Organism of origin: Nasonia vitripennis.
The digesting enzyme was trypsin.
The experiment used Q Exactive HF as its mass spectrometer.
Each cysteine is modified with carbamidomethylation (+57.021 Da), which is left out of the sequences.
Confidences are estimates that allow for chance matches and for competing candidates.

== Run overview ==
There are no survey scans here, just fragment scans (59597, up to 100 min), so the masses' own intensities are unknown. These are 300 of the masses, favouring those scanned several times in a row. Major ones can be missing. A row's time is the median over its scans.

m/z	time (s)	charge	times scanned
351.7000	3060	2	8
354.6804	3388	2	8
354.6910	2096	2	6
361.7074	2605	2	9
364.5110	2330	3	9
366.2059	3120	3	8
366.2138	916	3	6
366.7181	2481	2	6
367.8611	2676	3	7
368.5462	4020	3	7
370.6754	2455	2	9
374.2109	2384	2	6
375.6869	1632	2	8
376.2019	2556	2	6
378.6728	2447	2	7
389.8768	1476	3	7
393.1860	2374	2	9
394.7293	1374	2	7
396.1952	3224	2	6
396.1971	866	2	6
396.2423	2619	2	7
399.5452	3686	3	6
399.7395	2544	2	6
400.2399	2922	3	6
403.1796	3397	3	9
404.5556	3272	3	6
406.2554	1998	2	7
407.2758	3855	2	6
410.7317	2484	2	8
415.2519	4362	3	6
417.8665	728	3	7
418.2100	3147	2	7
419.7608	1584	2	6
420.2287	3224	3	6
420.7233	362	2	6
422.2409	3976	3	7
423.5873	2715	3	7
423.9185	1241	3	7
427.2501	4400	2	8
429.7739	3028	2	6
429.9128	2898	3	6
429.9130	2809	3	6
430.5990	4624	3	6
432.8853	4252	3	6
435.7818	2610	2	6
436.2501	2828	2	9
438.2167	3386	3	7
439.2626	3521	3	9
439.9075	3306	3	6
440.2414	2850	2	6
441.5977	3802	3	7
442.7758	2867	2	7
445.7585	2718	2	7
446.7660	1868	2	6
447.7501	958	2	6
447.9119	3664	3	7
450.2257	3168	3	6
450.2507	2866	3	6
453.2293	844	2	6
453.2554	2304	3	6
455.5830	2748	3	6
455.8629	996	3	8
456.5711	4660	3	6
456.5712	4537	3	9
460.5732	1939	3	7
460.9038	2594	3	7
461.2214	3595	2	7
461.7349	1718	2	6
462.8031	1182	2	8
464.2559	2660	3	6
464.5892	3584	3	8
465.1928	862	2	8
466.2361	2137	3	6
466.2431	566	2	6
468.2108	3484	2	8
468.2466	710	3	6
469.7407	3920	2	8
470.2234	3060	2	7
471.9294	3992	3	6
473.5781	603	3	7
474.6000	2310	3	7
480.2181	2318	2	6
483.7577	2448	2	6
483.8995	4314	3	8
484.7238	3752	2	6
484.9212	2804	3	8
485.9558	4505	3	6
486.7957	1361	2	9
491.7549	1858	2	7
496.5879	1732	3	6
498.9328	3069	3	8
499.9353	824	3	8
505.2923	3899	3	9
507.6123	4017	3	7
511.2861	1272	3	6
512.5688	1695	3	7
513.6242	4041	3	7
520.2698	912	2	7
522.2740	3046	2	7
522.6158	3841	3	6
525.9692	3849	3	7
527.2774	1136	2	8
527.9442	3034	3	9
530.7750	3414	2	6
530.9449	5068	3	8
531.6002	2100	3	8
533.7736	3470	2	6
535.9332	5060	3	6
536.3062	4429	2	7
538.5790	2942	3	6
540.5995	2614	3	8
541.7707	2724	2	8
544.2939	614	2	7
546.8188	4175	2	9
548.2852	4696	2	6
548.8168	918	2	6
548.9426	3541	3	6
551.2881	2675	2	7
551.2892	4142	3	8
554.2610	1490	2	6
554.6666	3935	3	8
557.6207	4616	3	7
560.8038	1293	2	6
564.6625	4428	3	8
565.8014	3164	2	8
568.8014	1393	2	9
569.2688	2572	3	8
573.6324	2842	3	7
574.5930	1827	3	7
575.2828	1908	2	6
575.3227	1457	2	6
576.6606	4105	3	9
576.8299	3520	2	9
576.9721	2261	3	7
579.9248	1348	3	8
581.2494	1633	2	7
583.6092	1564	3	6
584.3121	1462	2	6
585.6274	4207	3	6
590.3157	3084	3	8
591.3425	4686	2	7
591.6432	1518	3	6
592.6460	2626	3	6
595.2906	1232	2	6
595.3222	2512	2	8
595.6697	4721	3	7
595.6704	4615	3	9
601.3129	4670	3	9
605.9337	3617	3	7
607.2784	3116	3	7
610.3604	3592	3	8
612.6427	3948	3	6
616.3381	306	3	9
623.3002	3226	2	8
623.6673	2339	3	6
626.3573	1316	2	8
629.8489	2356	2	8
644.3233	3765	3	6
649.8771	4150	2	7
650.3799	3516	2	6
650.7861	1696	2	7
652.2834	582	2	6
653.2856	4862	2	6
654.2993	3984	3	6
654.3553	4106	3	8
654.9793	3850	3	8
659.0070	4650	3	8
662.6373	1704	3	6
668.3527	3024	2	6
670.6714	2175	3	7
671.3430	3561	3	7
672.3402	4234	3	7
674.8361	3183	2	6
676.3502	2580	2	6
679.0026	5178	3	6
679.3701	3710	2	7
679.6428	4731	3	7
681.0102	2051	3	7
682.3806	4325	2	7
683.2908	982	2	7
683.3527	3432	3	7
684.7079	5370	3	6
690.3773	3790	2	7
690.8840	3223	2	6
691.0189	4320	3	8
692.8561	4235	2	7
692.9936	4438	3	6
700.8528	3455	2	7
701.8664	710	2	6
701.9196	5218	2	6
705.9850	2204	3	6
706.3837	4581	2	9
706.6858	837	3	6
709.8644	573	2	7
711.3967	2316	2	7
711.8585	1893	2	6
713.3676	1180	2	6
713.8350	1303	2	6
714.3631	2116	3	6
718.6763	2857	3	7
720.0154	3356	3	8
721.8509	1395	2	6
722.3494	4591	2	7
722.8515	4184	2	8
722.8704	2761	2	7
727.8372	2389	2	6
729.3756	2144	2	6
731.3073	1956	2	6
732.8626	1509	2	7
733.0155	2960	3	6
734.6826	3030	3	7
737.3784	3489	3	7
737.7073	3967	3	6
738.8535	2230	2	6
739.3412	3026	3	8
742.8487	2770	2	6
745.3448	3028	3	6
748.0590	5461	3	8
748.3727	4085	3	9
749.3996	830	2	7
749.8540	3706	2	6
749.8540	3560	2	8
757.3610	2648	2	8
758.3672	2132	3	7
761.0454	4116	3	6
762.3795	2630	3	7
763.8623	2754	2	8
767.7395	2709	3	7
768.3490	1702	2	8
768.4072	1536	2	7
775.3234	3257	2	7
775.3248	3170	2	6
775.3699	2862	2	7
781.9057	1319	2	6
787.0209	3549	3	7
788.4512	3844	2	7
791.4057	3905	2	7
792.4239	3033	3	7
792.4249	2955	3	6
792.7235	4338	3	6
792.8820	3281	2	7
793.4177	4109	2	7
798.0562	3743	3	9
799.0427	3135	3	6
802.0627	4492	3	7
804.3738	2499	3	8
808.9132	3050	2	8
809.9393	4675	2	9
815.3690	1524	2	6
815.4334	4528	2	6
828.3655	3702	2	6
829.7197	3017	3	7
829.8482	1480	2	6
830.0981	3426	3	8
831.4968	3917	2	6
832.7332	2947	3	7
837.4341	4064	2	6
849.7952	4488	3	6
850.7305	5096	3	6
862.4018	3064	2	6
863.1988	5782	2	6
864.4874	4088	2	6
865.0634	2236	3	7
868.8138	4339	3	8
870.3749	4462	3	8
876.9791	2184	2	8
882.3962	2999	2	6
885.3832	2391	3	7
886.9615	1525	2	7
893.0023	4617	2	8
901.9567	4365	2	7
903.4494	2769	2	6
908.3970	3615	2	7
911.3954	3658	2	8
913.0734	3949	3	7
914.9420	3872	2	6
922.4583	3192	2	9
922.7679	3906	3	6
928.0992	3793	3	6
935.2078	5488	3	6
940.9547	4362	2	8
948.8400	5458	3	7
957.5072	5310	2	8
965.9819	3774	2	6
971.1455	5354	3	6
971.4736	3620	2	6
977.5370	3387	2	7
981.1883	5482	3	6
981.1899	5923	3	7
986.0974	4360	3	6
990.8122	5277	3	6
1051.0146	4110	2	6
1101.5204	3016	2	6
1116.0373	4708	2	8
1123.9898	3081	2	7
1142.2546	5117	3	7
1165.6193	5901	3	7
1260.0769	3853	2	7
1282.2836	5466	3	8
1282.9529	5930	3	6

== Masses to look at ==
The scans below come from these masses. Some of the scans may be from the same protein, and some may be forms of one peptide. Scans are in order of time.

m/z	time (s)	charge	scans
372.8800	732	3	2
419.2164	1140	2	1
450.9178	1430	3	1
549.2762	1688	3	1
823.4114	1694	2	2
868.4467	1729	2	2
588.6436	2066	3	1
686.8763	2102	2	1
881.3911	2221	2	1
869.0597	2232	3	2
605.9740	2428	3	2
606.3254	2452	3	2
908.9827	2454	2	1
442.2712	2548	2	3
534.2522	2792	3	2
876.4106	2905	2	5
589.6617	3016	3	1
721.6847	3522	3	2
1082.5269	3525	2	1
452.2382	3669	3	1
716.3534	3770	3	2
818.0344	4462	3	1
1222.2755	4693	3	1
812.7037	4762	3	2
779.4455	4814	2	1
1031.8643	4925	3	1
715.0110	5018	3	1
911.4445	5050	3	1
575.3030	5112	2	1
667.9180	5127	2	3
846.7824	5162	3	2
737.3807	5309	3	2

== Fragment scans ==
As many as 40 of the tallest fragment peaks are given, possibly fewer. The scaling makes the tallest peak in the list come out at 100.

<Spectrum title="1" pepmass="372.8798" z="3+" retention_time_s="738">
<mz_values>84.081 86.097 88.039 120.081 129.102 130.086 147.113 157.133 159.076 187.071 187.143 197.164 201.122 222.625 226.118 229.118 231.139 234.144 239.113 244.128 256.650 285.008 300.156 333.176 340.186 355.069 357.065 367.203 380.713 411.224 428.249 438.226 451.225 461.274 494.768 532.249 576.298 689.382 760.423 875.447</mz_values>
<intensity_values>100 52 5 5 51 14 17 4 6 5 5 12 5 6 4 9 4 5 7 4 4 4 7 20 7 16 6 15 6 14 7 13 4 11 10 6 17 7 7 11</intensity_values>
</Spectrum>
Peptide candidates:
* KIDALDKGEK | 99%
Matched peaks: {"84.081": "Imm-K-NH3", "86.097": "Imm-L/I", "88.039": "Imm-D", "129.102": "y1-H2O+", "130.086": "y1-NH3+", "147.113": "y1+", "159.076": "internal-DA-CO", "187.071": "internal-DA", "201.122": "internal-ID-CO", "222.625": "y4-NH3++", "229.118": "internal-ID", "231.139": "y4++", "244.128": "internal-DK", "300.156": "internal-IDA", "333.176": "y3+", "340.186": "b3-NH3+", "367.203": "p-NH3+++", "380.713": "y7++", "411.224": "b4-NH3+", "428.249": "b4+", "438.226": "y8++", "461.274": "y4+", "494.768": "y9++", "576.298": "y5+", "689.382": "y6+", "760.423": "y7+", "875.447": "y8+"}

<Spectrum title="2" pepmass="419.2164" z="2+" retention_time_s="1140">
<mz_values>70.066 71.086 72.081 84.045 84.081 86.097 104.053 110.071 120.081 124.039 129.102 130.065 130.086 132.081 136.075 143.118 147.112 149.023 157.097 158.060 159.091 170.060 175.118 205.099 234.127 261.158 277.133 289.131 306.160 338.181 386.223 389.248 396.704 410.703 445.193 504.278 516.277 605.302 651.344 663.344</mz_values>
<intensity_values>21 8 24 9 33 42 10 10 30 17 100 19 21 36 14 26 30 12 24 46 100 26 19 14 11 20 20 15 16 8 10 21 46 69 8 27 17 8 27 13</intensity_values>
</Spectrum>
Peptide candidates:
* WFDKGGK | 99%
Matched peaks: {"84.081": "Imm-K-NH3", "120.081": "Imm-F", "129.102": "y1-H2O+", "130.086": "y1-NH3+", "147.112": "y1+", "159.091": "Imm-W", "261.158": "y3+", "306.160": "a2+", "389.248": "y4+", "410.703": "p-NH3++", "504.278": "y5+", "651.344": "y6+"}

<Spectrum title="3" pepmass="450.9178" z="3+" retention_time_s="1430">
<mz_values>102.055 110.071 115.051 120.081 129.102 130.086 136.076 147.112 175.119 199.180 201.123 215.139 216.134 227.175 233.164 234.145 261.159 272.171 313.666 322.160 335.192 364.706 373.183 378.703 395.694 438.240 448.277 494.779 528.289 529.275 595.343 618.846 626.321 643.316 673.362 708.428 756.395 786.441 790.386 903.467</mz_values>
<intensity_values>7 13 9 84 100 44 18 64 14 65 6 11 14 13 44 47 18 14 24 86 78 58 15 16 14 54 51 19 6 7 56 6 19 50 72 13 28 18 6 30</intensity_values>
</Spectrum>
Peptide candidates:
* GGKREDIFITSK | 90%
* GGKREDLFITSK | 10%
The I/L forms fit the peaks equally well.
Matched peaks for the first candidate: {"102.055": "Imm-E", "115.051": "b2+", "120.081": "Imm-F", "129.102": "y1-H2O+", "130.086": "y1-NH3+", "147.112": "y1+", "215.139": "internal-IT", "216.134": "y2-H2O+", "233.164": "internal-IF-CO", "234.145": "y2+", "261.159": "internal-IF", "322.160": "b6++", "335.192": "y3+", "378.703": "b7++", "448.277": "y4+", "528.289": "b5+", "529.275": "internal-KRED", "595.343": "y5+", "618.846": "y10++", "643.316": "b6+", "708.428": "y6+", "756.395": "b7+", "903.467": "b8+"}

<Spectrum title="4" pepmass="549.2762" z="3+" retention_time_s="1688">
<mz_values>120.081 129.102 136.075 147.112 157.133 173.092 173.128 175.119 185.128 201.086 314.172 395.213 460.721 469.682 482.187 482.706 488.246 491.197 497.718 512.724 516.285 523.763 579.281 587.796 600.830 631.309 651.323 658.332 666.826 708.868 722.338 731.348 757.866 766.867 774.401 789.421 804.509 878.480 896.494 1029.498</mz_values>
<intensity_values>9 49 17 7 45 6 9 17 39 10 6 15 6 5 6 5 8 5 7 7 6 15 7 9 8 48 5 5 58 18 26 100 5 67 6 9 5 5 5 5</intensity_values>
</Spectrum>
Peptide candidates:
* LAEASQAADESERIR | 99%
Matched peaks: {"157.133": "a2+", "173.092": "internal-AE-CO", "175.119": "y1+", "185.128": "b2+", "201.086": "internal-AE", "314.172": "b3+", "395.213": "y6++", "488.246": "y8++", "523.763": "y9++", "579.281": "y10-NH3++", "587.796": "y10++", "631.309": "y11++", "666.826": "y12++", "722.338": "y13-H2O++", "731.348": "y13++", "757.866": "y14-H2O++", "766.867": "y14++", "789.421": "y6+", "1029.498": "y9-NH3+"}

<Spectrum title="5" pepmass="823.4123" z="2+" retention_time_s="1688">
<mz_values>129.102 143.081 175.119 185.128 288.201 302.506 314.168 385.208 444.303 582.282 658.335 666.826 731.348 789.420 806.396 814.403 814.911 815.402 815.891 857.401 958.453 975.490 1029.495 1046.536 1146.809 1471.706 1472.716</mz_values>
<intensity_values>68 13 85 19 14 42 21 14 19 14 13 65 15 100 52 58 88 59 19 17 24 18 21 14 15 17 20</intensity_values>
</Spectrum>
Same neutral mass as scan 4, at another charge and at about the same time. Recurring here: that scan's b2+, b3+, y1+, y6+, y12++ and y13++.
Peptide candidates:
* LAEASQAADESERIR | 99%
Matched peaks: {"143.081": "internal-AA", "175.119": "y1+", "185.128": "b2+", "288.201": "y2+", "314.168": "b3+", "385.208": "b4+", "444.303": "y3+", "582.282": "b6-H2O+", "666.826": "y12++", "731.348": "y13++", "789.420": "y6+", "814.403": "p-H2O++", "814.911": "p-NH3++", "857.401": "b9+", "958.453": "y8-NH3+", "975.490": "y8+", "1029.495": "y9-NH3+", "1046.536": "y9+", "1471.706": "b14+", "1472.716": "b14+ iso1"}

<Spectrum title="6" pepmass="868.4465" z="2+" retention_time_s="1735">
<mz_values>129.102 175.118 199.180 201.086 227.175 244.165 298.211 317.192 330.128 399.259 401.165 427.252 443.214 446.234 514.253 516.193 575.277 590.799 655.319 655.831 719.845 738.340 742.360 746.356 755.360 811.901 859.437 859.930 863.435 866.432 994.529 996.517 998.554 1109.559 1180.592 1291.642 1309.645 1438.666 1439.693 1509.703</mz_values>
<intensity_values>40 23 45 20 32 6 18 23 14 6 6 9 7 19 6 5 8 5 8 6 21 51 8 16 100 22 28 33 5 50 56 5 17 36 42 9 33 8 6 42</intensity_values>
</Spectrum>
Peptide candidates:
* LIAEEADKKYEEAAR | 99%
Matched peaks: {"175.118": "y1+", "199.180": "a2+", "201.086": "internal-AE", "227.175": "b2+", "298.211": "b3+", "317.192": "y3+", "330.128": "internal-AEE", "399.259": "a4+", "401.165": "internal-AEEA", "427.252": "b4+", "443.214": "internal-IAEE", "446.234": "y4+", "575.277": "y5+", "590.799": "y10++", "655.319": "y11++", "719.845": "y12++", "738.340": "y6+", "742.360": "b7+", "746.356": "y13-H2O++", "755.360": "y13++", "811.901": "y14++", "859.437": "p-H2O++", "859.930": "p-NH3++", "866.432": "y7+", "994.529": "y8+", "998.554": "b9+", "1109.559": "y9+", "1180.592": "y10+", "1309.645": "y11+", "1438.666": "y12+", "1509.703": "y13+"}

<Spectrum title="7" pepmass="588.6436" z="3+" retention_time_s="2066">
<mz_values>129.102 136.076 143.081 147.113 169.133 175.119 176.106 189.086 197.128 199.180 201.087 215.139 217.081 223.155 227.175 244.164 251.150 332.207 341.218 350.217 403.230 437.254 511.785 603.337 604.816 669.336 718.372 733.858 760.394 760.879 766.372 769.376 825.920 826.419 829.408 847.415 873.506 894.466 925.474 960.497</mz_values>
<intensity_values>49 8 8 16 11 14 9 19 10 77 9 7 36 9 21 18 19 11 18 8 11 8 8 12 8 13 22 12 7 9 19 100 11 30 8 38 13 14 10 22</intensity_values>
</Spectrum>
Peptide candidates:
* LIAEEADKKYEEVAR | 99%
Matched peaks: {"136.076": "Imm-Y", "175.119": "y1+", "199.180": "a2+", "201.087": "internal-AE", "227.175": "b2+", "511.785": "y8++", "604.816": "y10++", "669.336": "y11++", "733.858": "y12++", "766.372": "y6+", "769.376": "y13++", "825.920": "y14++", "894.466": "y7+"}

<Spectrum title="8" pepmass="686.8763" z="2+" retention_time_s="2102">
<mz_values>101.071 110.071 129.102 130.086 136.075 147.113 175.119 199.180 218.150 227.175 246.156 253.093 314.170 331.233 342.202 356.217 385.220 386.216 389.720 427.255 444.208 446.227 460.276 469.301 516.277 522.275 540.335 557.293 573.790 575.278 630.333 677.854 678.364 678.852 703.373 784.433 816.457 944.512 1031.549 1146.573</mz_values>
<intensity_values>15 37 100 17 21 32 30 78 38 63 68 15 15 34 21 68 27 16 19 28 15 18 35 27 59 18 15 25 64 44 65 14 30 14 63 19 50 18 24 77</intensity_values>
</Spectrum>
Peptide candidates:
* ILDSQLKEAEAR | 99%
Matched peaks: {"101.071": "Imm-Q", "175.119": "y1+", "199.180": "a2+", "227.175": "b2+", "246.156": "y2+", "342.202": "b3+", "444.208": "internal-LDSQ", "516.277": "y9++", "557.293": "b5+", "573.790": "y10++", "575.278": "y5+", "630.333": "y11++", "678.364": "p-NH3++", "703.373": "y6+", "816.457": "y7+", "944.512": "y8+", "1031.549": "y9+", "1146.573": "y10+"}

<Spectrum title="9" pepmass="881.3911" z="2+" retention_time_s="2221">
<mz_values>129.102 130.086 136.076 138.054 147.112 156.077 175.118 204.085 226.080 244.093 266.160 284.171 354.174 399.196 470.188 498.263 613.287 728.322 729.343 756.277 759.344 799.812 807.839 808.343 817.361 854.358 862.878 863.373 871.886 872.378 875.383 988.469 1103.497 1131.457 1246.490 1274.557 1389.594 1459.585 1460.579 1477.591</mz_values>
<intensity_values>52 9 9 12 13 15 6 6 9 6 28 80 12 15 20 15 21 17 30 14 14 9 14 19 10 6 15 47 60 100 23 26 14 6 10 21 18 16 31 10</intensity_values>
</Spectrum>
Peptide candidates:
* QDKDGNDLFDDVDHK as its M+1 isotope | 99%
Matched peaks: {"129.102": "y1-H2O+", "130.086": "y1-NH3+", "147.112": "y1+", "226.080": "b2-H2O+", "244.093": "b2+", "266.160": "y2-H2O+", "284.171": "y2+", "354.174": "b3-H2O+", "399.196": "y3+", "470.188": "b4-NH3+", "498.263": "y4+", "613.287": "y5+", "728.322": "y6+", "756.277": "b7-NH3+", "759.344": "y13++", "807.839": "b14++", "808.343": "y14-NH3++", "871.886": "p-H2O++", "872.378": "p-NH3++", "875.383": "y7+", "988.469": "y8+", "1103.497": "y9+", "1131.457": "b10-NH3+", "1246.490": "b11-NH3+", "1274.557": "y11+", "1389.594": "y12+", "1459.585": "b13-H2O+", "1460.579": "b13-NH3+", "1477.591": "b13+"}

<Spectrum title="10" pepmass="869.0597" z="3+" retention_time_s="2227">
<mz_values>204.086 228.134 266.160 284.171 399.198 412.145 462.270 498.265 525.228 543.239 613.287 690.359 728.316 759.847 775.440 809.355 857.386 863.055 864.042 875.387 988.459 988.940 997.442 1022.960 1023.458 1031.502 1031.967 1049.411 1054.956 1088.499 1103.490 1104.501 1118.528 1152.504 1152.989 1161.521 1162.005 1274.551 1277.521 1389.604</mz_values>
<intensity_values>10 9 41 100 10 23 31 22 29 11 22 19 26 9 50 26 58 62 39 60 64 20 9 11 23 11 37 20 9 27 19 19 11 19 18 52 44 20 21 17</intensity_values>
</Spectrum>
Peptide candidates:
* EGENLSSKQDKDGNDLFDDVDHK | 99%
Matched peaks: {"228.134": "internal-NL", "266.160": "y2-H2O+", "284.171": "y2+", "399.198": "y3+", "412.145": "b4-H2O+", "498.265": "y4+", "525.228": "b5-H2O+", "543.239": "b5+", "613.287": "y5+", "728.316": "y6+", "809.355": "b15++", "857.386": "y7-H2O+", "863.055": "p-H2O+++", "875.387": "y7+", "988.459": "y8+", "1022.960": "y18-H2O++", "1023.458": "y18-NH3++", "1031.967": "y18++", "1088.499": "b10+", "1103.490": "y9+", "1104.501": "y9+ iso1", "1152.504": "b21-H2O++", "1152.989": "b21-NH3++", "1161.521": "b21++", "1274.551": "y11+", "1389.604": "y12+"}

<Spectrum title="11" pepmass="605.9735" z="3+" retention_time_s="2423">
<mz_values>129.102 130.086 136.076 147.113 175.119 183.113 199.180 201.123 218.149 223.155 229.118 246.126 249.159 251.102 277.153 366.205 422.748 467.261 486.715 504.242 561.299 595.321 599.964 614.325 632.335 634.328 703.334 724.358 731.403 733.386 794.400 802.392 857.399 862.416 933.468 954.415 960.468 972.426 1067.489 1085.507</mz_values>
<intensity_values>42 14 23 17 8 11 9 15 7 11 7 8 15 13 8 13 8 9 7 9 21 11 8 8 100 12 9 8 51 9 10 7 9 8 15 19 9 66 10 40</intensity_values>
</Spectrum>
Peptide candidates:
* EVDRLEDDLVAEREK | 99%
Matched peaks: {"129.102": "y1-H2O+", "130.086": "y1-NH3+", "147.113": "y1+", "201.123": "a2+", "229.118": "b2+", "366.205": "y6++", "422.748": "y7++", "486.715": "b8++", "561.299": "y4+", "595.321": "b5-H2O+", "599.964": "p-H2O+++", "614.325": "y5-H2O+", "632.335": "y5+", "724.358": "b6-H2O+", "731.403": "y6+", "794.400": "y13++", "857.399": "b7+", "954.415": "b8-H2O+", "972.426": "b8+", "1067.489": "b9-H2O+", "1085.507": "b9+"}

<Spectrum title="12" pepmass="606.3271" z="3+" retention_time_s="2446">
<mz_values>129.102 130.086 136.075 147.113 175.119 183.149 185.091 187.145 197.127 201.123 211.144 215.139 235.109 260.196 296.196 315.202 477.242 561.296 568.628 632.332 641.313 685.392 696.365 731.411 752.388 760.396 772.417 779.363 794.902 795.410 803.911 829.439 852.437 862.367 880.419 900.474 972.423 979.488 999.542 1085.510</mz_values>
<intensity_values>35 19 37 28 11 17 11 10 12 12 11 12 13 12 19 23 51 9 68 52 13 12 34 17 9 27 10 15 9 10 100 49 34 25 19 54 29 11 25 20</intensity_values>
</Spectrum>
Peptide candidates:
* LPSQGNRPQSVETYLK | 90%
Matched peaks: {"129.102": "y1-H2O+", "130.086": "y1-NH3+", "136.075": "Imm-Y", "147.113": "y1+", "183.149": "a2+", "211.144": "b2+", "260.196": "y2+", "568.628": "y15+++", "696.365": "y12++", "760.396": "y13++", "794.902": "y14-H2O++", "795.410": "y14-H2O++ iso1", "803.911": "y14++", "852.437": "y15++"}
Probably co-isolated: EVDRLEDDLVAEREK, charge 3, m/z 605.97; its peaks: y4+ 561.296, y5+ 632.332, b8+ 972.423, b9+ 1085.510

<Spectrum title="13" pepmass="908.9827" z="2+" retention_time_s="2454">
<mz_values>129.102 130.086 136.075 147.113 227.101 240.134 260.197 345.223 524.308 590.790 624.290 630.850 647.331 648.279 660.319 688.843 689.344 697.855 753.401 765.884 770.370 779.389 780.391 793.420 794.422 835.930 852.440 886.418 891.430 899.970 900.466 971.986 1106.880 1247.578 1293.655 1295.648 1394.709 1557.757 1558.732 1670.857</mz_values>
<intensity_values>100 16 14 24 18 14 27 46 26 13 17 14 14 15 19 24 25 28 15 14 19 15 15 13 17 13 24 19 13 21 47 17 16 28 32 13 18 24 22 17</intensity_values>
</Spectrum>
The same neutral mass as scan 12, in a different charge state and at about the same time. The peaks in common include that scan's y1+, y2+ and y15++.
Peptide candidates:
* LPSQGNRPQSVETYLK | 90%
Matched peaks: {"129.102": "y1-H2O+", "130.086": "y1-NH3+", "136.075": "Imm-Y", "147.113": "y1+", "260.197": "y2+", "524.308": "y4+", "647.331": "b12++", "688.843": "b13-H2O++", "689.344": "b13-NH3++", "697.855": "b13++", "753.401": "b7+", "779.389": "b14++", "835.930": "b15++", "852.440": "y15++", "899.970": "p-H2O++", "900.466": "p-NH3++", "1293.655": "b12+", "1394.709": "b13+", "1557.757": "b14+", "1670.857": "b15+"}

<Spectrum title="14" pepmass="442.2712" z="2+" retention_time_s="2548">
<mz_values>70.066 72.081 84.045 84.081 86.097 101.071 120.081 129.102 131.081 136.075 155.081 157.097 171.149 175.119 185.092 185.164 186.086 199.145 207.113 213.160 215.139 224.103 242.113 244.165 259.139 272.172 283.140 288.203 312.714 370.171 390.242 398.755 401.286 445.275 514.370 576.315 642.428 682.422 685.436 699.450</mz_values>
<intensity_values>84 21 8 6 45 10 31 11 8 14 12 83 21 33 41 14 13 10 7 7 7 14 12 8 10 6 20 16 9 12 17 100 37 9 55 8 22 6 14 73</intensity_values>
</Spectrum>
Peptide candidates:
* SPGQILLR | 99%
Matched peaks: {"70.066": "Imm-P", "84.045": "Imm-Q-NH3", "86.097": "Imm-L/I", "101.071": "Imm-Q", "155.081": "internal-PG", "157.097": "a2+", "175.119": "y1+", "185.092": "b2+", "186.086": "internal-GQ", "224.103": "b3-H2O+", "242.113": "b3+", "283.140": "internal-PGQ", "288.203": "y2+", "370.171": "b4+", "390.242": "y7-NH3++", "398.755": "y7++", "401.286": "y3+", "514.370": "y4+", "642.428": "y5+", "682.422": "y6-NH3+", "699.450": "y6+"}

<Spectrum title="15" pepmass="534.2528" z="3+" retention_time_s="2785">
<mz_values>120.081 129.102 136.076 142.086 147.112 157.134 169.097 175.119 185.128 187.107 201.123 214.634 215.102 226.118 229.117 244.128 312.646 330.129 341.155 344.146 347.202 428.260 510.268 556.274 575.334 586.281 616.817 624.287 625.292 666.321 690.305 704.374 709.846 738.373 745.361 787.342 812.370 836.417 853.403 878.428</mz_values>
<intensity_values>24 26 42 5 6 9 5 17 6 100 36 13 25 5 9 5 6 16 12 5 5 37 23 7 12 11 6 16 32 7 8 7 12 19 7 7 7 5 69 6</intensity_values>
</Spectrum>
Peptide candidates:
* DLDKNPEYPWHGQ as its M+2 isotope | 70%
Matched peaks: {"136.076": "Imm-Y", "201.123": "a2+", "229.117": "b2+", "312.646": "y5++", "341.155": "y3+", "344.146": "b3+", "586.281": "b5+", "624.287": "y5+", "625.292": "y5+ iso1", "787.342": "y6+", "812.370": "b7+"}

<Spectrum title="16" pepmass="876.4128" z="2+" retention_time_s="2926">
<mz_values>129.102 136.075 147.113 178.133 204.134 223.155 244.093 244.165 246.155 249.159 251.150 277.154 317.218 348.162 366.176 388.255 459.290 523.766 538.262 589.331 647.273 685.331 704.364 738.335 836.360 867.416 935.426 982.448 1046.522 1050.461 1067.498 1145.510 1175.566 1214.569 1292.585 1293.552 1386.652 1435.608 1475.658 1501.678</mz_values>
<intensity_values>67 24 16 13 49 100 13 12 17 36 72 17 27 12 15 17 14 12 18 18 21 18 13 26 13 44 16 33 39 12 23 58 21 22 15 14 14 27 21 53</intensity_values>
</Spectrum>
Peptide candidates:
* HIDTAFSYDNEAAIGK | 99%
Matched peaks: {"129.102": "y1-H2O+", "136.075": "Imm-Y", "147.113": "y1+", "204.134": "y2+", "223.155": "a2+", "244.093": "internal-NE", "251.150": "b2+", "317.218": "y3+", "348.162": "b3-H2O+", "366.176": "b3+", "388.255": "y4+", "459.290": "y5+", "538.262": "b5+", "647.273": "b11++", "685.331": "b6+", "867.416": "p-H2O++", "935.426": "b8+", "1050.461": "b9+", "1067.498": "y10+", "1214.569": "y11+", "1386.652": "y13+", "1435.608": "b13+", "1501.678": "y14+"}
Probably co-isolated: YLSDKYDYDITEAR, charge 2, m/z 876.41; its peaks: y2+ 246.155, b2+ 277.154, y5+ 589.331, y8+ 982.448, y9+ 1145.510, y12+ 1475.658

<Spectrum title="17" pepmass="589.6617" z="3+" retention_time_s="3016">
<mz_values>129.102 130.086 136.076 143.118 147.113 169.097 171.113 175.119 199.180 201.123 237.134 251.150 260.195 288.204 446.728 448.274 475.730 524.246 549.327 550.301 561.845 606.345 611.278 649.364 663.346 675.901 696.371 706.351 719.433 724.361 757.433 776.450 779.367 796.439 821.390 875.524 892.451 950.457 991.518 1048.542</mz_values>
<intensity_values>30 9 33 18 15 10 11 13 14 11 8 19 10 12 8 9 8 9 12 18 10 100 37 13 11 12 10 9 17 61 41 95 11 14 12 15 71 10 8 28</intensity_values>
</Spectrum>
Peptide candidates:
* LSSGHEIPAVGLGTSTIK | 99%
Matched peaks: {"129.102": "y1-H2O+", "130.086": "y1-NH3+", "143.118": "internal-AV-CO", "147.113": "y1+", "169.097": "internal-PA", "171.113": "internal-AV", "201.123": "b2+", "260.195": "y2+", "446.728": "b9++", "448.274": "y4+", "549.327": "y5+", "606.345": "y6+", "611.278": "b6+", "696.371": "a7+", "706.351": "b7-H2O+", "719.433": "y7+", "724.361": "b7+", "776.450": "y8+", "875.524": "y9+", "892.451": "b9+", "991.518": "b10+", "1048.542": "b11+"}

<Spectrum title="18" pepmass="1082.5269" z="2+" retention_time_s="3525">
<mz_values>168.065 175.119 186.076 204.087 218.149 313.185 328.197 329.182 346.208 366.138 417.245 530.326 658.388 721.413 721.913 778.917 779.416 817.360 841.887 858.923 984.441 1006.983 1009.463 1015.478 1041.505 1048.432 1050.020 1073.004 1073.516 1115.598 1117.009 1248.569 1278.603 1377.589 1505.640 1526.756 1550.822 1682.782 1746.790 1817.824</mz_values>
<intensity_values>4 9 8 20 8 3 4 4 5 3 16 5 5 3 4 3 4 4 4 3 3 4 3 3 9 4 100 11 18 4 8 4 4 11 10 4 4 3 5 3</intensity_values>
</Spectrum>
Peptide candidates:
* TNM[+15.9949]EDDRVASLEQQLAQAK as its M+1 isotope | 99%
Matched peaks: {"218.149": "y2+", "313.185": "internal-QLA", "328.197": "y3-H2O+", "329.182": "y3-NH3+", "346.208": "y3+", "417.245": "y4+", "530.326": "y5+", "658.388": "y6+", "721.413": "y13++", "721.913": "y13++ iso1", "778.917": "y14++", "779.416": "y14++ iso1", "817.360": "b14++", "984.441": "b9-CH4SO+", "1048.432": "b9+", "1050.020": "p-CH4SO++", "1073.004": "p-H2O++", "1073.516": "p-NH3++", "1115.598": "y10+", "1248.569": "b11+", "1377.589": "b12+", "1505.640": "b13+", "1682.782": "b15-CH4SO+", "1746.790": "b15+", "1817.824": "b16+"}

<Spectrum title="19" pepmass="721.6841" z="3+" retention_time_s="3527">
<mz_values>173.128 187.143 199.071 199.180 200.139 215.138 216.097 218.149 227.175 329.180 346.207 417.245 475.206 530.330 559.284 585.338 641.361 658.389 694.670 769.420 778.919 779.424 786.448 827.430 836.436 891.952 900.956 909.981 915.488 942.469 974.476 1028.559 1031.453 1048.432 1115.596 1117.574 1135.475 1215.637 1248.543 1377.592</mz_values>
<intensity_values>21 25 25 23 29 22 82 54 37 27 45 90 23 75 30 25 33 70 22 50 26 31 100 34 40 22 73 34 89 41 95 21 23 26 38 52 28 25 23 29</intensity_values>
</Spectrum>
Peptide candidates:
* TNM[+15.9949]EDDRVASLEQQLAQAK | 99%
Matched peaks: {"199.071": "b2-NH3+", "200.139": "y2-H2O+", "216.097": "b2+", "218.149": "y2+", "329.180": "y3-NH3+", "346.207": "y3+", "417.245": "y4+", "530.330": "y5+", "641.361": "y6-NH3+", "658.389": "y6+", "769.420": "y7-NH3+", "778.919": "y14++", "779.424": "y14++ iso1", "786.448": "y7+", "827.430": "y15-H2O++", "836.436": "y15++", "891.952": "y16-H2O++", "900.956": "y16++", "915.488": "y8+", "942.469": "y17-CH4SO++", "974.476": "y17++", "1028.559": "y9+", "1048.432": "b9+", "1115.596": "y10+", "1135.475": "b10+", "1248.543": "b11+", "1377.592": "b12+"}

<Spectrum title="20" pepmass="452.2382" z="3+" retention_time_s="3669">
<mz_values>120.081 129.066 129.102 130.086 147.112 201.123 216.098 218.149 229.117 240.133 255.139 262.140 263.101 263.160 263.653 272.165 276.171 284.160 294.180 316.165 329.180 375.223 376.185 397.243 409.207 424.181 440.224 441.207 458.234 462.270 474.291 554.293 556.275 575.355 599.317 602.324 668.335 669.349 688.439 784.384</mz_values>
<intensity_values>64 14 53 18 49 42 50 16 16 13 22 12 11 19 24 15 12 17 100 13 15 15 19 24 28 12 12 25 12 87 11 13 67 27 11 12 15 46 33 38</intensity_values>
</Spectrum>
Peptide candidates:
* QKSNIDIFDFK | 99%
Matched peaks: {"120.081": "b2-H2O++", "129.102": "y1-H2O+", "130.086": "y1-NH3+", "147.112": "y1+", "201.123": "internal-ID-CO", "229.117": "internal-ID", "240.133": "b2-NH3+", "263.101": "internal-FD", "276.171": "y2-H2O+", "294.180": "y2+", "376.185": "internal-DIF", "409.207": "y3+", "440.224": "b4-H2O+", "441.207": "b4-NH3+", "458.234": "b4+", "554.293": "b5-NH3+", "556.275": "y4+", "668.335": "b6-H2O+", "784.384": "y6+"}

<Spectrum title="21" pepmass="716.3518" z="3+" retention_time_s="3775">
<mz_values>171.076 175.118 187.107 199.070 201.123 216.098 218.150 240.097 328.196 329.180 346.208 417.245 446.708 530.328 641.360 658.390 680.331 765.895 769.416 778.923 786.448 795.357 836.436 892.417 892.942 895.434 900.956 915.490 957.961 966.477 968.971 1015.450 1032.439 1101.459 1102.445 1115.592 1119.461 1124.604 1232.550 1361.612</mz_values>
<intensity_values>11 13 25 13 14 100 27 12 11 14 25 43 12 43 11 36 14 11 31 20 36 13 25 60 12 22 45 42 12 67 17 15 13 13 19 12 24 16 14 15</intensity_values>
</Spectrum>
Relative to scan 19, this peptide measures about 16.00 Da lighter. Shared peaks include that scan's y4+, y5+, y6+, y7+, y8+, y14++, y15++ and y16++. Moved by the same mass, divided by the ion's charge: that scan's b9+ to 1032.439, b10+ to 1119.461, b11+ to 1232.550, y17++ to 966.477.
Peptide candidates:
* TNMEDDRVASLEQQLAQAK | 99%
Matched peaks: {"199.070": "b2-NH3+", "201.123": "y2-NH3+", "216.098": "b2+", "218.150": "y2+", "328.196": "y3-H2O+", "329.180": "y3-NH3+", "346.208": "y3+", "417.245": "y4+", "530.328": "y5+", "641.360": "y6-NH3+", "658.390": "y6+", "769.416": "y7-NH3+", "778.923": "y14++", "786.448": "y7+", "836.436": "y15++", "892.417": "b16-H2O++", "900.956": "y16++", "915.490": "y8+", "957.961": "y17-NH3++", "966.477": "y17++", "1032.439": "b9+", "1101.459": "b10-H2O+", "1102.445": "b10-NH3+", "1119.461": "b10+", "1232.550": "b11+"}

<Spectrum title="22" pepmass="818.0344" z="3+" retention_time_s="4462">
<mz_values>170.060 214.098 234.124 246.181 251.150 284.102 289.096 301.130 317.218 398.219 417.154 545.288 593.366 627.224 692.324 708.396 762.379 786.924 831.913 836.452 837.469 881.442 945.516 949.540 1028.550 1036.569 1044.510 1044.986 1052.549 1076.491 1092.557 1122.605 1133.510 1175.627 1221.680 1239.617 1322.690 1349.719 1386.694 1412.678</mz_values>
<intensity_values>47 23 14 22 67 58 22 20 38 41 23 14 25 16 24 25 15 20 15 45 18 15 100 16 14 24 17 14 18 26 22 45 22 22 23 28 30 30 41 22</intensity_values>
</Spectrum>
Peptide candidates:
* WNCDDVHINDM[+15.9949]SLQDYIAVK | 99%
Matched peaks: {"246.181": "y2+", "284.102": "b2-NH3+", "301.130": "b2+", "317.218": "y3+", "593.366": "y5+", "708.396": "y6+", "831.913": "y14++", "836.452": "y7+", "881.442": "y15++", "949.540": "y8+", "1036.569": "y9+", "1076.491": "y18++", "1133.510": "y19++", "1412.678": "y12+"}

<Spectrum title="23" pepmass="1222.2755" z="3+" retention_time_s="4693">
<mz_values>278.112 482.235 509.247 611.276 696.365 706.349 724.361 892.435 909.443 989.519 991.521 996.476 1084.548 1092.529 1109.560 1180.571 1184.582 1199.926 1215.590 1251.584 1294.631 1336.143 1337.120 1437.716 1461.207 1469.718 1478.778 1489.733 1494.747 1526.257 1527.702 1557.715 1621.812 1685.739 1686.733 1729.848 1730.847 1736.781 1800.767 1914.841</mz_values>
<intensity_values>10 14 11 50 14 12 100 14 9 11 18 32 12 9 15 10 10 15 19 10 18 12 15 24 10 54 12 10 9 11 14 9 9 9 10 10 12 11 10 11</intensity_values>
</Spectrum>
Peptide candidates:
* LSSGHEIPAVGLGTSTIKLDEM[+15.9949]DNAISSALENGYR as its M+3 isotope | 90%
Matched peaks: {"482.235": "b5+", "509.247": "y4+", "611.276": "b6+", "696.365": "a7+", "706.349": "b7-H2O+", "724.361": "b7+", "892.435": "b9+", "909.443": "y8+", "991.521": "b10+", "996.476": "y9+", "1092.529": "y10-NH3+", "1109.560": "y10+", "1184.582": "b23++", "1215.590": "p-NH3+++", "1294.631": "y12+", "1336.143": "y25++", "1437.716": "y28-CH4SO++", "1461.207": "y28-NH3++", "1469.718": "y28++", "1526.257": "y29++", "1685.739": "y15+", "1686.733": "y15+ iso1", "1800.767": "y16+"}

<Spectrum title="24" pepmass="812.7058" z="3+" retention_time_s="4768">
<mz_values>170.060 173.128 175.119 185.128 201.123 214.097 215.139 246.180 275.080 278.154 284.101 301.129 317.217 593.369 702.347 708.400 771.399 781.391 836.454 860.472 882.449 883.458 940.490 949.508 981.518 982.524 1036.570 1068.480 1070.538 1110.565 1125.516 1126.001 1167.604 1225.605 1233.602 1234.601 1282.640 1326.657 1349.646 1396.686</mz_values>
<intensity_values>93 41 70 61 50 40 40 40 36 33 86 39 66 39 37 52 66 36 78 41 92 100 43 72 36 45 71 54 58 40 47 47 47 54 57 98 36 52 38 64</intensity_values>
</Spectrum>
Against scan 22, this peptide measures about 15.99 Da lighter. The peaks in common include scan 22's b2+, y2+, y3+, y5+, y6+, y7+ and y9+. Moved by the same mass, divided by the ion's charge: that scan's y12+ to 1396.686, y18++ to 1068.480, y19++ to 1125.516.
Peptide candidates:
* WNCDDVHINDMSLQDYIAVK | 99%
Matched peaks: {"246.180": "y2+", "284.101": "b2-NH3+", "301.129": "b2+", "317.217": "y3+", "593.369": "y5+", "708.400": "y6+", "836.454": "y7+", "1036.570": "y9+", "1068.480": "y18++", "1125.516": "y19++", "1167.604": "y10+", "1282.640": "y11+", "1396.686": "y12+"}

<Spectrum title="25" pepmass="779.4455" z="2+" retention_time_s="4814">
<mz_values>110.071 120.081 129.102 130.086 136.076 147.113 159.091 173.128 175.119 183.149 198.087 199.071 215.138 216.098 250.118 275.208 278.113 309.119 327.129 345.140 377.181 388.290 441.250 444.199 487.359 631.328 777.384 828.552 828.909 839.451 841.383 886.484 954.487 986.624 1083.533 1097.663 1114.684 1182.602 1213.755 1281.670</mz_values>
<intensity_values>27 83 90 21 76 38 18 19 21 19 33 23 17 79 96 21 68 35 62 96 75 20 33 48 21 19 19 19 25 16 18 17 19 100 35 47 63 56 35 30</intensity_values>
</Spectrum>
Peptide candidates:
* [+42.0106]-SSQVQGTLLDVLKK | 99%
Matched peaks: {"129.102": "y1-H2O+", "130.086": "y1-NH3+", "147.113": "y1+", "199.071": "b2-H2O+", "275.208": "y2+", "327.129": "b3-H2O+", "345.140": "b3+", "388.290": "y3+", "487.359": "y4+", "828.552": "y7+", "986.624": "y9+", "1097.663": "y10-NH3+", "1114.684": "y10+", "1213.755": "y11+"}
Probably co-isolated: NYVVEDGDIIFFK, charge 2, m/z 779.89; its peaks: b2+ 278.113, b3+ 377.181, y3+ 441.250, y8+ 954.487, y9+ 1083.533, y10+ 1182.602, y11+ 1281.670

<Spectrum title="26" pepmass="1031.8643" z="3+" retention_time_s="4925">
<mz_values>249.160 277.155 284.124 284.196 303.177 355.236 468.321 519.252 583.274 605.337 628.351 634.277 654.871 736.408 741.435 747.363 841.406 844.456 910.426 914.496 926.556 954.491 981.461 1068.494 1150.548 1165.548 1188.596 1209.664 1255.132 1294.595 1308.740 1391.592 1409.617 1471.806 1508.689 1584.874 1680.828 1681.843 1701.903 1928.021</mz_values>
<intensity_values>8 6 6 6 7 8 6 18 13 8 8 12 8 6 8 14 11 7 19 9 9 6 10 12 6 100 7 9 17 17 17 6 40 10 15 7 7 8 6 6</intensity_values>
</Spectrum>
Peptide candidates: no peptide assigned

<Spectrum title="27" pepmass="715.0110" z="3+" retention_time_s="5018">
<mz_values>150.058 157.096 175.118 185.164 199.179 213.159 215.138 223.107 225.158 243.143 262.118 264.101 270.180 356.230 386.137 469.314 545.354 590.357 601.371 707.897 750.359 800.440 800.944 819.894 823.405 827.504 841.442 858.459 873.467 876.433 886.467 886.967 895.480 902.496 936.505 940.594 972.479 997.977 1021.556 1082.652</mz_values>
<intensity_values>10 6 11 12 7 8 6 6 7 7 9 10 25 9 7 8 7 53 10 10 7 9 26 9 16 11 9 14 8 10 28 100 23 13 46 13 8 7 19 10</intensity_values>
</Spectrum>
Peptide candidates:
* NKLLQDEMEATLHDLQNM | 90%
Matched peaks: {"150.058": "y1+", "243.143": "b2+", "264.101": "y2+", "356.230": "b3+", "469.314": "b4+", "819.894": "b14++", "841.442": "b7+", "876.433": "b15++", "972.479": "b8+"}

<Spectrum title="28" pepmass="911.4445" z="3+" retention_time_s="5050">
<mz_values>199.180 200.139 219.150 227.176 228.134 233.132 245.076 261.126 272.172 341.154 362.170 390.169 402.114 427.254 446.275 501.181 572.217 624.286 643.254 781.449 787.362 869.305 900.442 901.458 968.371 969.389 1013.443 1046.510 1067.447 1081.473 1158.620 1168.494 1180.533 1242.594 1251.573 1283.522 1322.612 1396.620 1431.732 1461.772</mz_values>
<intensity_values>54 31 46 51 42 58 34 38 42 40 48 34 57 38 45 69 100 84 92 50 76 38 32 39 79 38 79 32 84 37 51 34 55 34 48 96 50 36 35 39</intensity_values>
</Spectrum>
Peptide candidates:
* VFDFLAFYKDLDKNPEYPWHGQ as its M+3 isotope | 55%
* VFDFLAFYKDLDKN[+0.9840]PEYPWHGQ as its M+2 isotope | 5%
The 1 Da shift has two readings: isotope or deamidation.
Matched peaks for the first candidate: {"219.150": "a2+", "341.154": "y3+", "362.170": "b3+", "624.286": "y5+", "1013.443": "y8+"}

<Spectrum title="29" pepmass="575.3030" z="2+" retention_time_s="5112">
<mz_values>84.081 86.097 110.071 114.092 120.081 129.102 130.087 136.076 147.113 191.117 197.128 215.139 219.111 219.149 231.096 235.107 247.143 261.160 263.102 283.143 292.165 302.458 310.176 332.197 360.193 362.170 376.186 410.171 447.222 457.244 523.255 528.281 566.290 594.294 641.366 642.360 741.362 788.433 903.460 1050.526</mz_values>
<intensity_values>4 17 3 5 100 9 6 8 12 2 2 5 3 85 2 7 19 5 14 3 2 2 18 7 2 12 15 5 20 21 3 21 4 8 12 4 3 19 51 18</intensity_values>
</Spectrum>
Peptide candidates:
* VFDFLAFYK | 99%
Matched peaks: {"84.081": "Imm-K-NH3", "86.097": "Imm-L/I", "120.081": "Imm-F", "129.102": "y1-H2O+", "130.087": "y1-NH3+", "136.076": "Imm-Y", "147.113": "y1+", "191.117": "internal-AF-CO", "219.111": "internal-AF", "219.149": "a2+", "235.107": "internal-FD-CO", "247.143": "b2+", "261.160": "internal-FL", "263.102": "internal-FD", "292.165": "y2-H2O+", "310.176": "y2+", "332.197": "internal-FLA", "362.170": "b3+", "376.186": "internal-DFL", "410.171": "internal-FDF", "447.222": "internal-DFLA", "457.244": "y3+", "523.255": "internal-FDFL", "528.281": "y4+", "641.366": "y5+", "788.433": "y6+", "903.460": "y7+", "1050.526": "y8+"}

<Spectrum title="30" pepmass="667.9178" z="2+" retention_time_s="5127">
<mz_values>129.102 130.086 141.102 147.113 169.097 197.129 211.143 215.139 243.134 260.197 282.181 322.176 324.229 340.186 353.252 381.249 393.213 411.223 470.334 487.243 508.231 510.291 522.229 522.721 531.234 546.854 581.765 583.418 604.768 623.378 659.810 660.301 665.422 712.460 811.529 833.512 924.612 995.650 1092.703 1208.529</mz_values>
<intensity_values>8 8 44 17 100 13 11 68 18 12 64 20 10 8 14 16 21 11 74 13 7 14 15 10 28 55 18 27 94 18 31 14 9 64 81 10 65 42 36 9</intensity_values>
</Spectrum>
Peptide candidates:
* ELPALVELPLIK | 99%
Matched peaks: {"129.102": "y1-H2O+", "130.086": "y1-NH3+", "141.102": "internal-PA-CO", "147.113": "y1+", "169.097": "internal-PA", "211.143": "internal-LP", "215.139": "a2+", "243.134": "b2+", "260.197": "y2+", "282.181": "internal-LPA", "322.176": "b3-H2O+", "324.229": "internal-LPL", "340.186": "b3+", "381.249": "internal-PALV", "393.213": "b4-H2O+", "411.223": "b4+", "470.334": "y4+", "510.291": "internal-PALVE", "546.854": "y10++", "583.418": "y5+", "623.378": "b6+", "712.460": "y6+", "811.529": "y7+", "924.612": "y8+", "995.650": "y9+", "1092.703": "y10+"}

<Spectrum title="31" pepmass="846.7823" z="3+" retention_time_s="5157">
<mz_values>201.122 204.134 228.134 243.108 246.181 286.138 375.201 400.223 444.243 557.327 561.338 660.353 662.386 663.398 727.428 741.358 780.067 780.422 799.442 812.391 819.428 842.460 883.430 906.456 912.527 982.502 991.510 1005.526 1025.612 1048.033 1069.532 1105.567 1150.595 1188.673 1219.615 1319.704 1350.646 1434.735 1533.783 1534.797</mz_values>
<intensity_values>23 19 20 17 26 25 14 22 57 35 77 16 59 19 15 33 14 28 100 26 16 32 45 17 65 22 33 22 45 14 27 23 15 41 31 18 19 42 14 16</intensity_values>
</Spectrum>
Peptide candidates:
* SLKDLGLDYVDMYLIHTPFAVK | 99%
Matched peaks: {"201.122": "b2+", "246.181": "y2+", "286.138": "internal-DLG", "400.223": "y7++", "444.243": "b4+", "557.327": "b5+", "561.338": "y5+", "660.353": "y11++", "662.386": "y6+", "727.428": "b7+", "799.442": "y7+", "842.460": "b8+", "906.456": "y15++", "912.527": "y8+", "982.502": "y17-H2O++", "991.510": "y17++", "1005.526": "b9+", "1025.612": "y9+", "1048.033": "y18++", "1105.567": "y19++", "1188.673": "y10+", "1219.615": "b11+", "1319.704": "y11+", "1350.646": "b12+", "1434.735": "y12+", "1533.783": "y13+", "1534.797": "y13+ iso1"}
Probably co-isolated: LNFVDVATGSLGQGLSVAAGM[+15.9949]AYVGK, charge 3, m/z 847.77; its peaks: y2+ 204.134, b2+ 228.134, b3+ 375.201, y7+ 741.358, y8+ 812.391, y9+ 883.430, y11+ 1069.532

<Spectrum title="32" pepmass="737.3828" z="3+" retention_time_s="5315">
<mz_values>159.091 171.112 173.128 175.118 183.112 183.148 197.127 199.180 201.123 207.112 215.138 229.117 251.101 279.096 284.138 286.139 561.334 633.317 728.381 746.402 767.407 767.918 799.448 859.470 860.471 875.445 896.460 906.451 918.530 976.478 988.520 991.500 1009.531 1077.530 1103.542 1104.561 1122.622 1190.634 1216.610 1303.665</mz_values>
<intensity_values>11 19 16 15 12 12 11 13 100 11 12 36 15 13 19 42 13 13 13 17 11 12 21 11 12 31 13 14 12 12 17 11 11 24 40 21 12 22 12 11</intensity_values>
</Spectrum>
Relative to scan 31, the neutral mass is about 328.20 Da lighter. The peaks in common include scan 31's y5+, y7+, y15++ and y17++.
Peptide candidates:
* DLGLDYVDMYLIHTPFAVK | 90%
Matched peaks: {"201.123": "a2+", "229.117": "b2+", "286.139": "b3+", "561.334": "y5+", "767.407": "y13++", "799.448": "y7+", "906.451": "y15++", "991.500": "y17++"}

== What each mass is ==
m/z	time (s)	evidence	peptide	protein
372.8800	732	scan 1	KIDALDKGEK	NADP-dependent oxidoreductase domain-containing protein (A0A7M7G3Z9)
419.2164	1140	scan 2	WFDKGGK	NADP-dependent oxidoreductase domain-containing protein (A0A7M7G3Z9)
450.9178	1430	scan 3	GGKREDIFITSK	NADP-dependent oxidoreductase domain-containing protein (A0A7M7G3Z9)
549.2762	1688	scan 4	LAEASQAADESERIR	Tropomyosin 1 (A0A7M7HG96)
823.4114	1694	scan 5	LAEASQAADESERIR	Tropomyosin 1 (A0A7M7HG96)
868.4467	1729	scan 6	LIAEEADKKYEEAAR	Tropomyosin 1 (A0A7M7HG96)
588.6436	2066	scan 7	LIAEEADKKYEEVAR	a variant or close relative of Tropomyosin 1 (A0A7M7HG96)
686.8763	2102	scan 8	ILDSQLKEAEAR	Tropomyosin 1 (A0A7M7HG96)
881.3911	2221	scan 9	QDKDGNDLFDDVDHK as its M+1 isotope	NADP-dependent oxidoreductase domain-containing protein (A0A7M7G3Z9)
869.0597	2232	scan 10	EGENLSSKQDKDGNDLFDDVDHK	NADP-dependent oxidoreductase domain-containing protein (A0A7M7G3Z9)
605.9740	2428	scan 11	EVDRLEDDLVAEREK	Tropomyosin 1 (A0A7M7HG96)
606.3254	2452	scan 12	LPSQGNRPQSVETYLK	NADP-dependent oxidoreductase domain-containing protein (A0A7M7G3Z9)
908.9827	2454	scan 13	LPSQGNRPQSVETYLK	NADP-dependent oxidoreductase domain-containing protein (A0A7M7G3Z9)
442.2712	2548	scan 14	SPGQILLR	NADP-dependent oxidoreductase domain-containing protein (A0A7M7G3Z9)
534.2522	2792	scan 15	DLDKNPEYPWHGQ as its M+2 isotope (uncertain)	NADP-dependent oxidoreductase domain-containing protein (A0A7M7G3Z9), if the peptide is right
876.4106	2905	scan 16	HIDTAFSYDNEAAIGK	NADP-dependent oxidoreductase domain-containing protein (A0A7M7G3Z9)
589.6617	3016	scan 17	LSSGHEIPAVGLGTSTIK	NADP-dependent oxidoreductase domain-containing protein (A0A7M7G3Z9)
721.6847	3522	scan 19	TNM[+15.9949]EDDRVASLEQQLAQAK	Tropomyosin 1 (A0A7M7HG96)
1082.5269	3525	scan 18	TNM[+15.9949]EDDRVASLEQQLAQAK as its M+1 isotope	Tropomyosin 1 (A0A7M7HG96)
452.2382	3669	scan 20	QKSNIDIFDFK	NADP-dependent oxidoreductase domain-containing protein (A0A7M7G3Z9)
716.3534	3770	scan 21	TNMEDDRVASLEQQLAQAK	Tropomyosin 1 (A0A7M7HG96)
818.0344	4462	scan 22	WNCDDVHINDM[+15.9949]SLQDYIAVK	Small ribosomal subunit protein uS7 domain-containing protein (A0A7M7Q4S7)
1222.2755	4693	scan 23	LSSGHEIPAVGLGTSTIKLDEM[+15.9949]DNAISSALENGYR as its M+3 isotope	NADP-dependent oxidoreductase domain-containing protein (A0A7M7G3Z9)
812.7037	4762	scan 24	WNCDDVHINDMSLQDYIAVK	Small ribosomal subunit protein uS7 domain-containing protein (A0A7M7Q4S7)
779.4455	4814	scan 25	[+42.0106]-SSQVQGTLLDVLKK	Tropomyosin 1 (A0A7M7HG96)
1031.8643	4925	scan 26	unknown	-
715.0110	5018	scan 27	NKLLQDEMEATLHDLQNM	Tropomyosin 1 (A0A7M7HG96)
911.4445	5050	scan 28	VFDFLAFYKDLDKNPEYPWHGQ as its M+3 isotope (uncertain)	NADP-dependent oxidoreductase domain-containing protein (A0A7M7G3Z9), if the peptide is right
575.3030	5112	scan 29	VFDFLAFYK	NADP-dependent oxidoreductase domain-containing protein (A0A7M7G3Z9)
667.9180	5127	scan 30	ELPALVELPLIK	NADP-dependent oxidoreductase domain-containing protein (A0A7M7G3Z9)
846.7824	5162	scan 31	SLKDLGLDYVDMYLIHTPFAVK	NADP-dependent oxidoreductase domain-containing protein (A0A7M7G3Z9)
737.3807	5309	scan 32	DLGLDYVDMYLIHTPFAVK	NADP-dependent oxidoreductase domain-containing protein (A0A7M7G3Z9)

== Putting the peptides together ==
- Scans 1, 2, 3, 9, 10, 12, 13, 14, 16, 17, 20, 23, 29, 30, 31 and 32: 15 peptides of NADP-dependent oxidoreductase domain-containing protein (A0A7M7G3Z9). These scans cover residues 28-78, 83-114, 116-160, 248-259, 268-275, 294-304, 312-321 and 324-332 of its 345 residues. Scans 15 and 28 may belong here too.
- Scans 4, 5, 6, 7, 8, 11, 18, 19, 21, 25 and 27: 8 peptides of Tropomyosin 1 (A0A7M7HG96) or of its close relatives.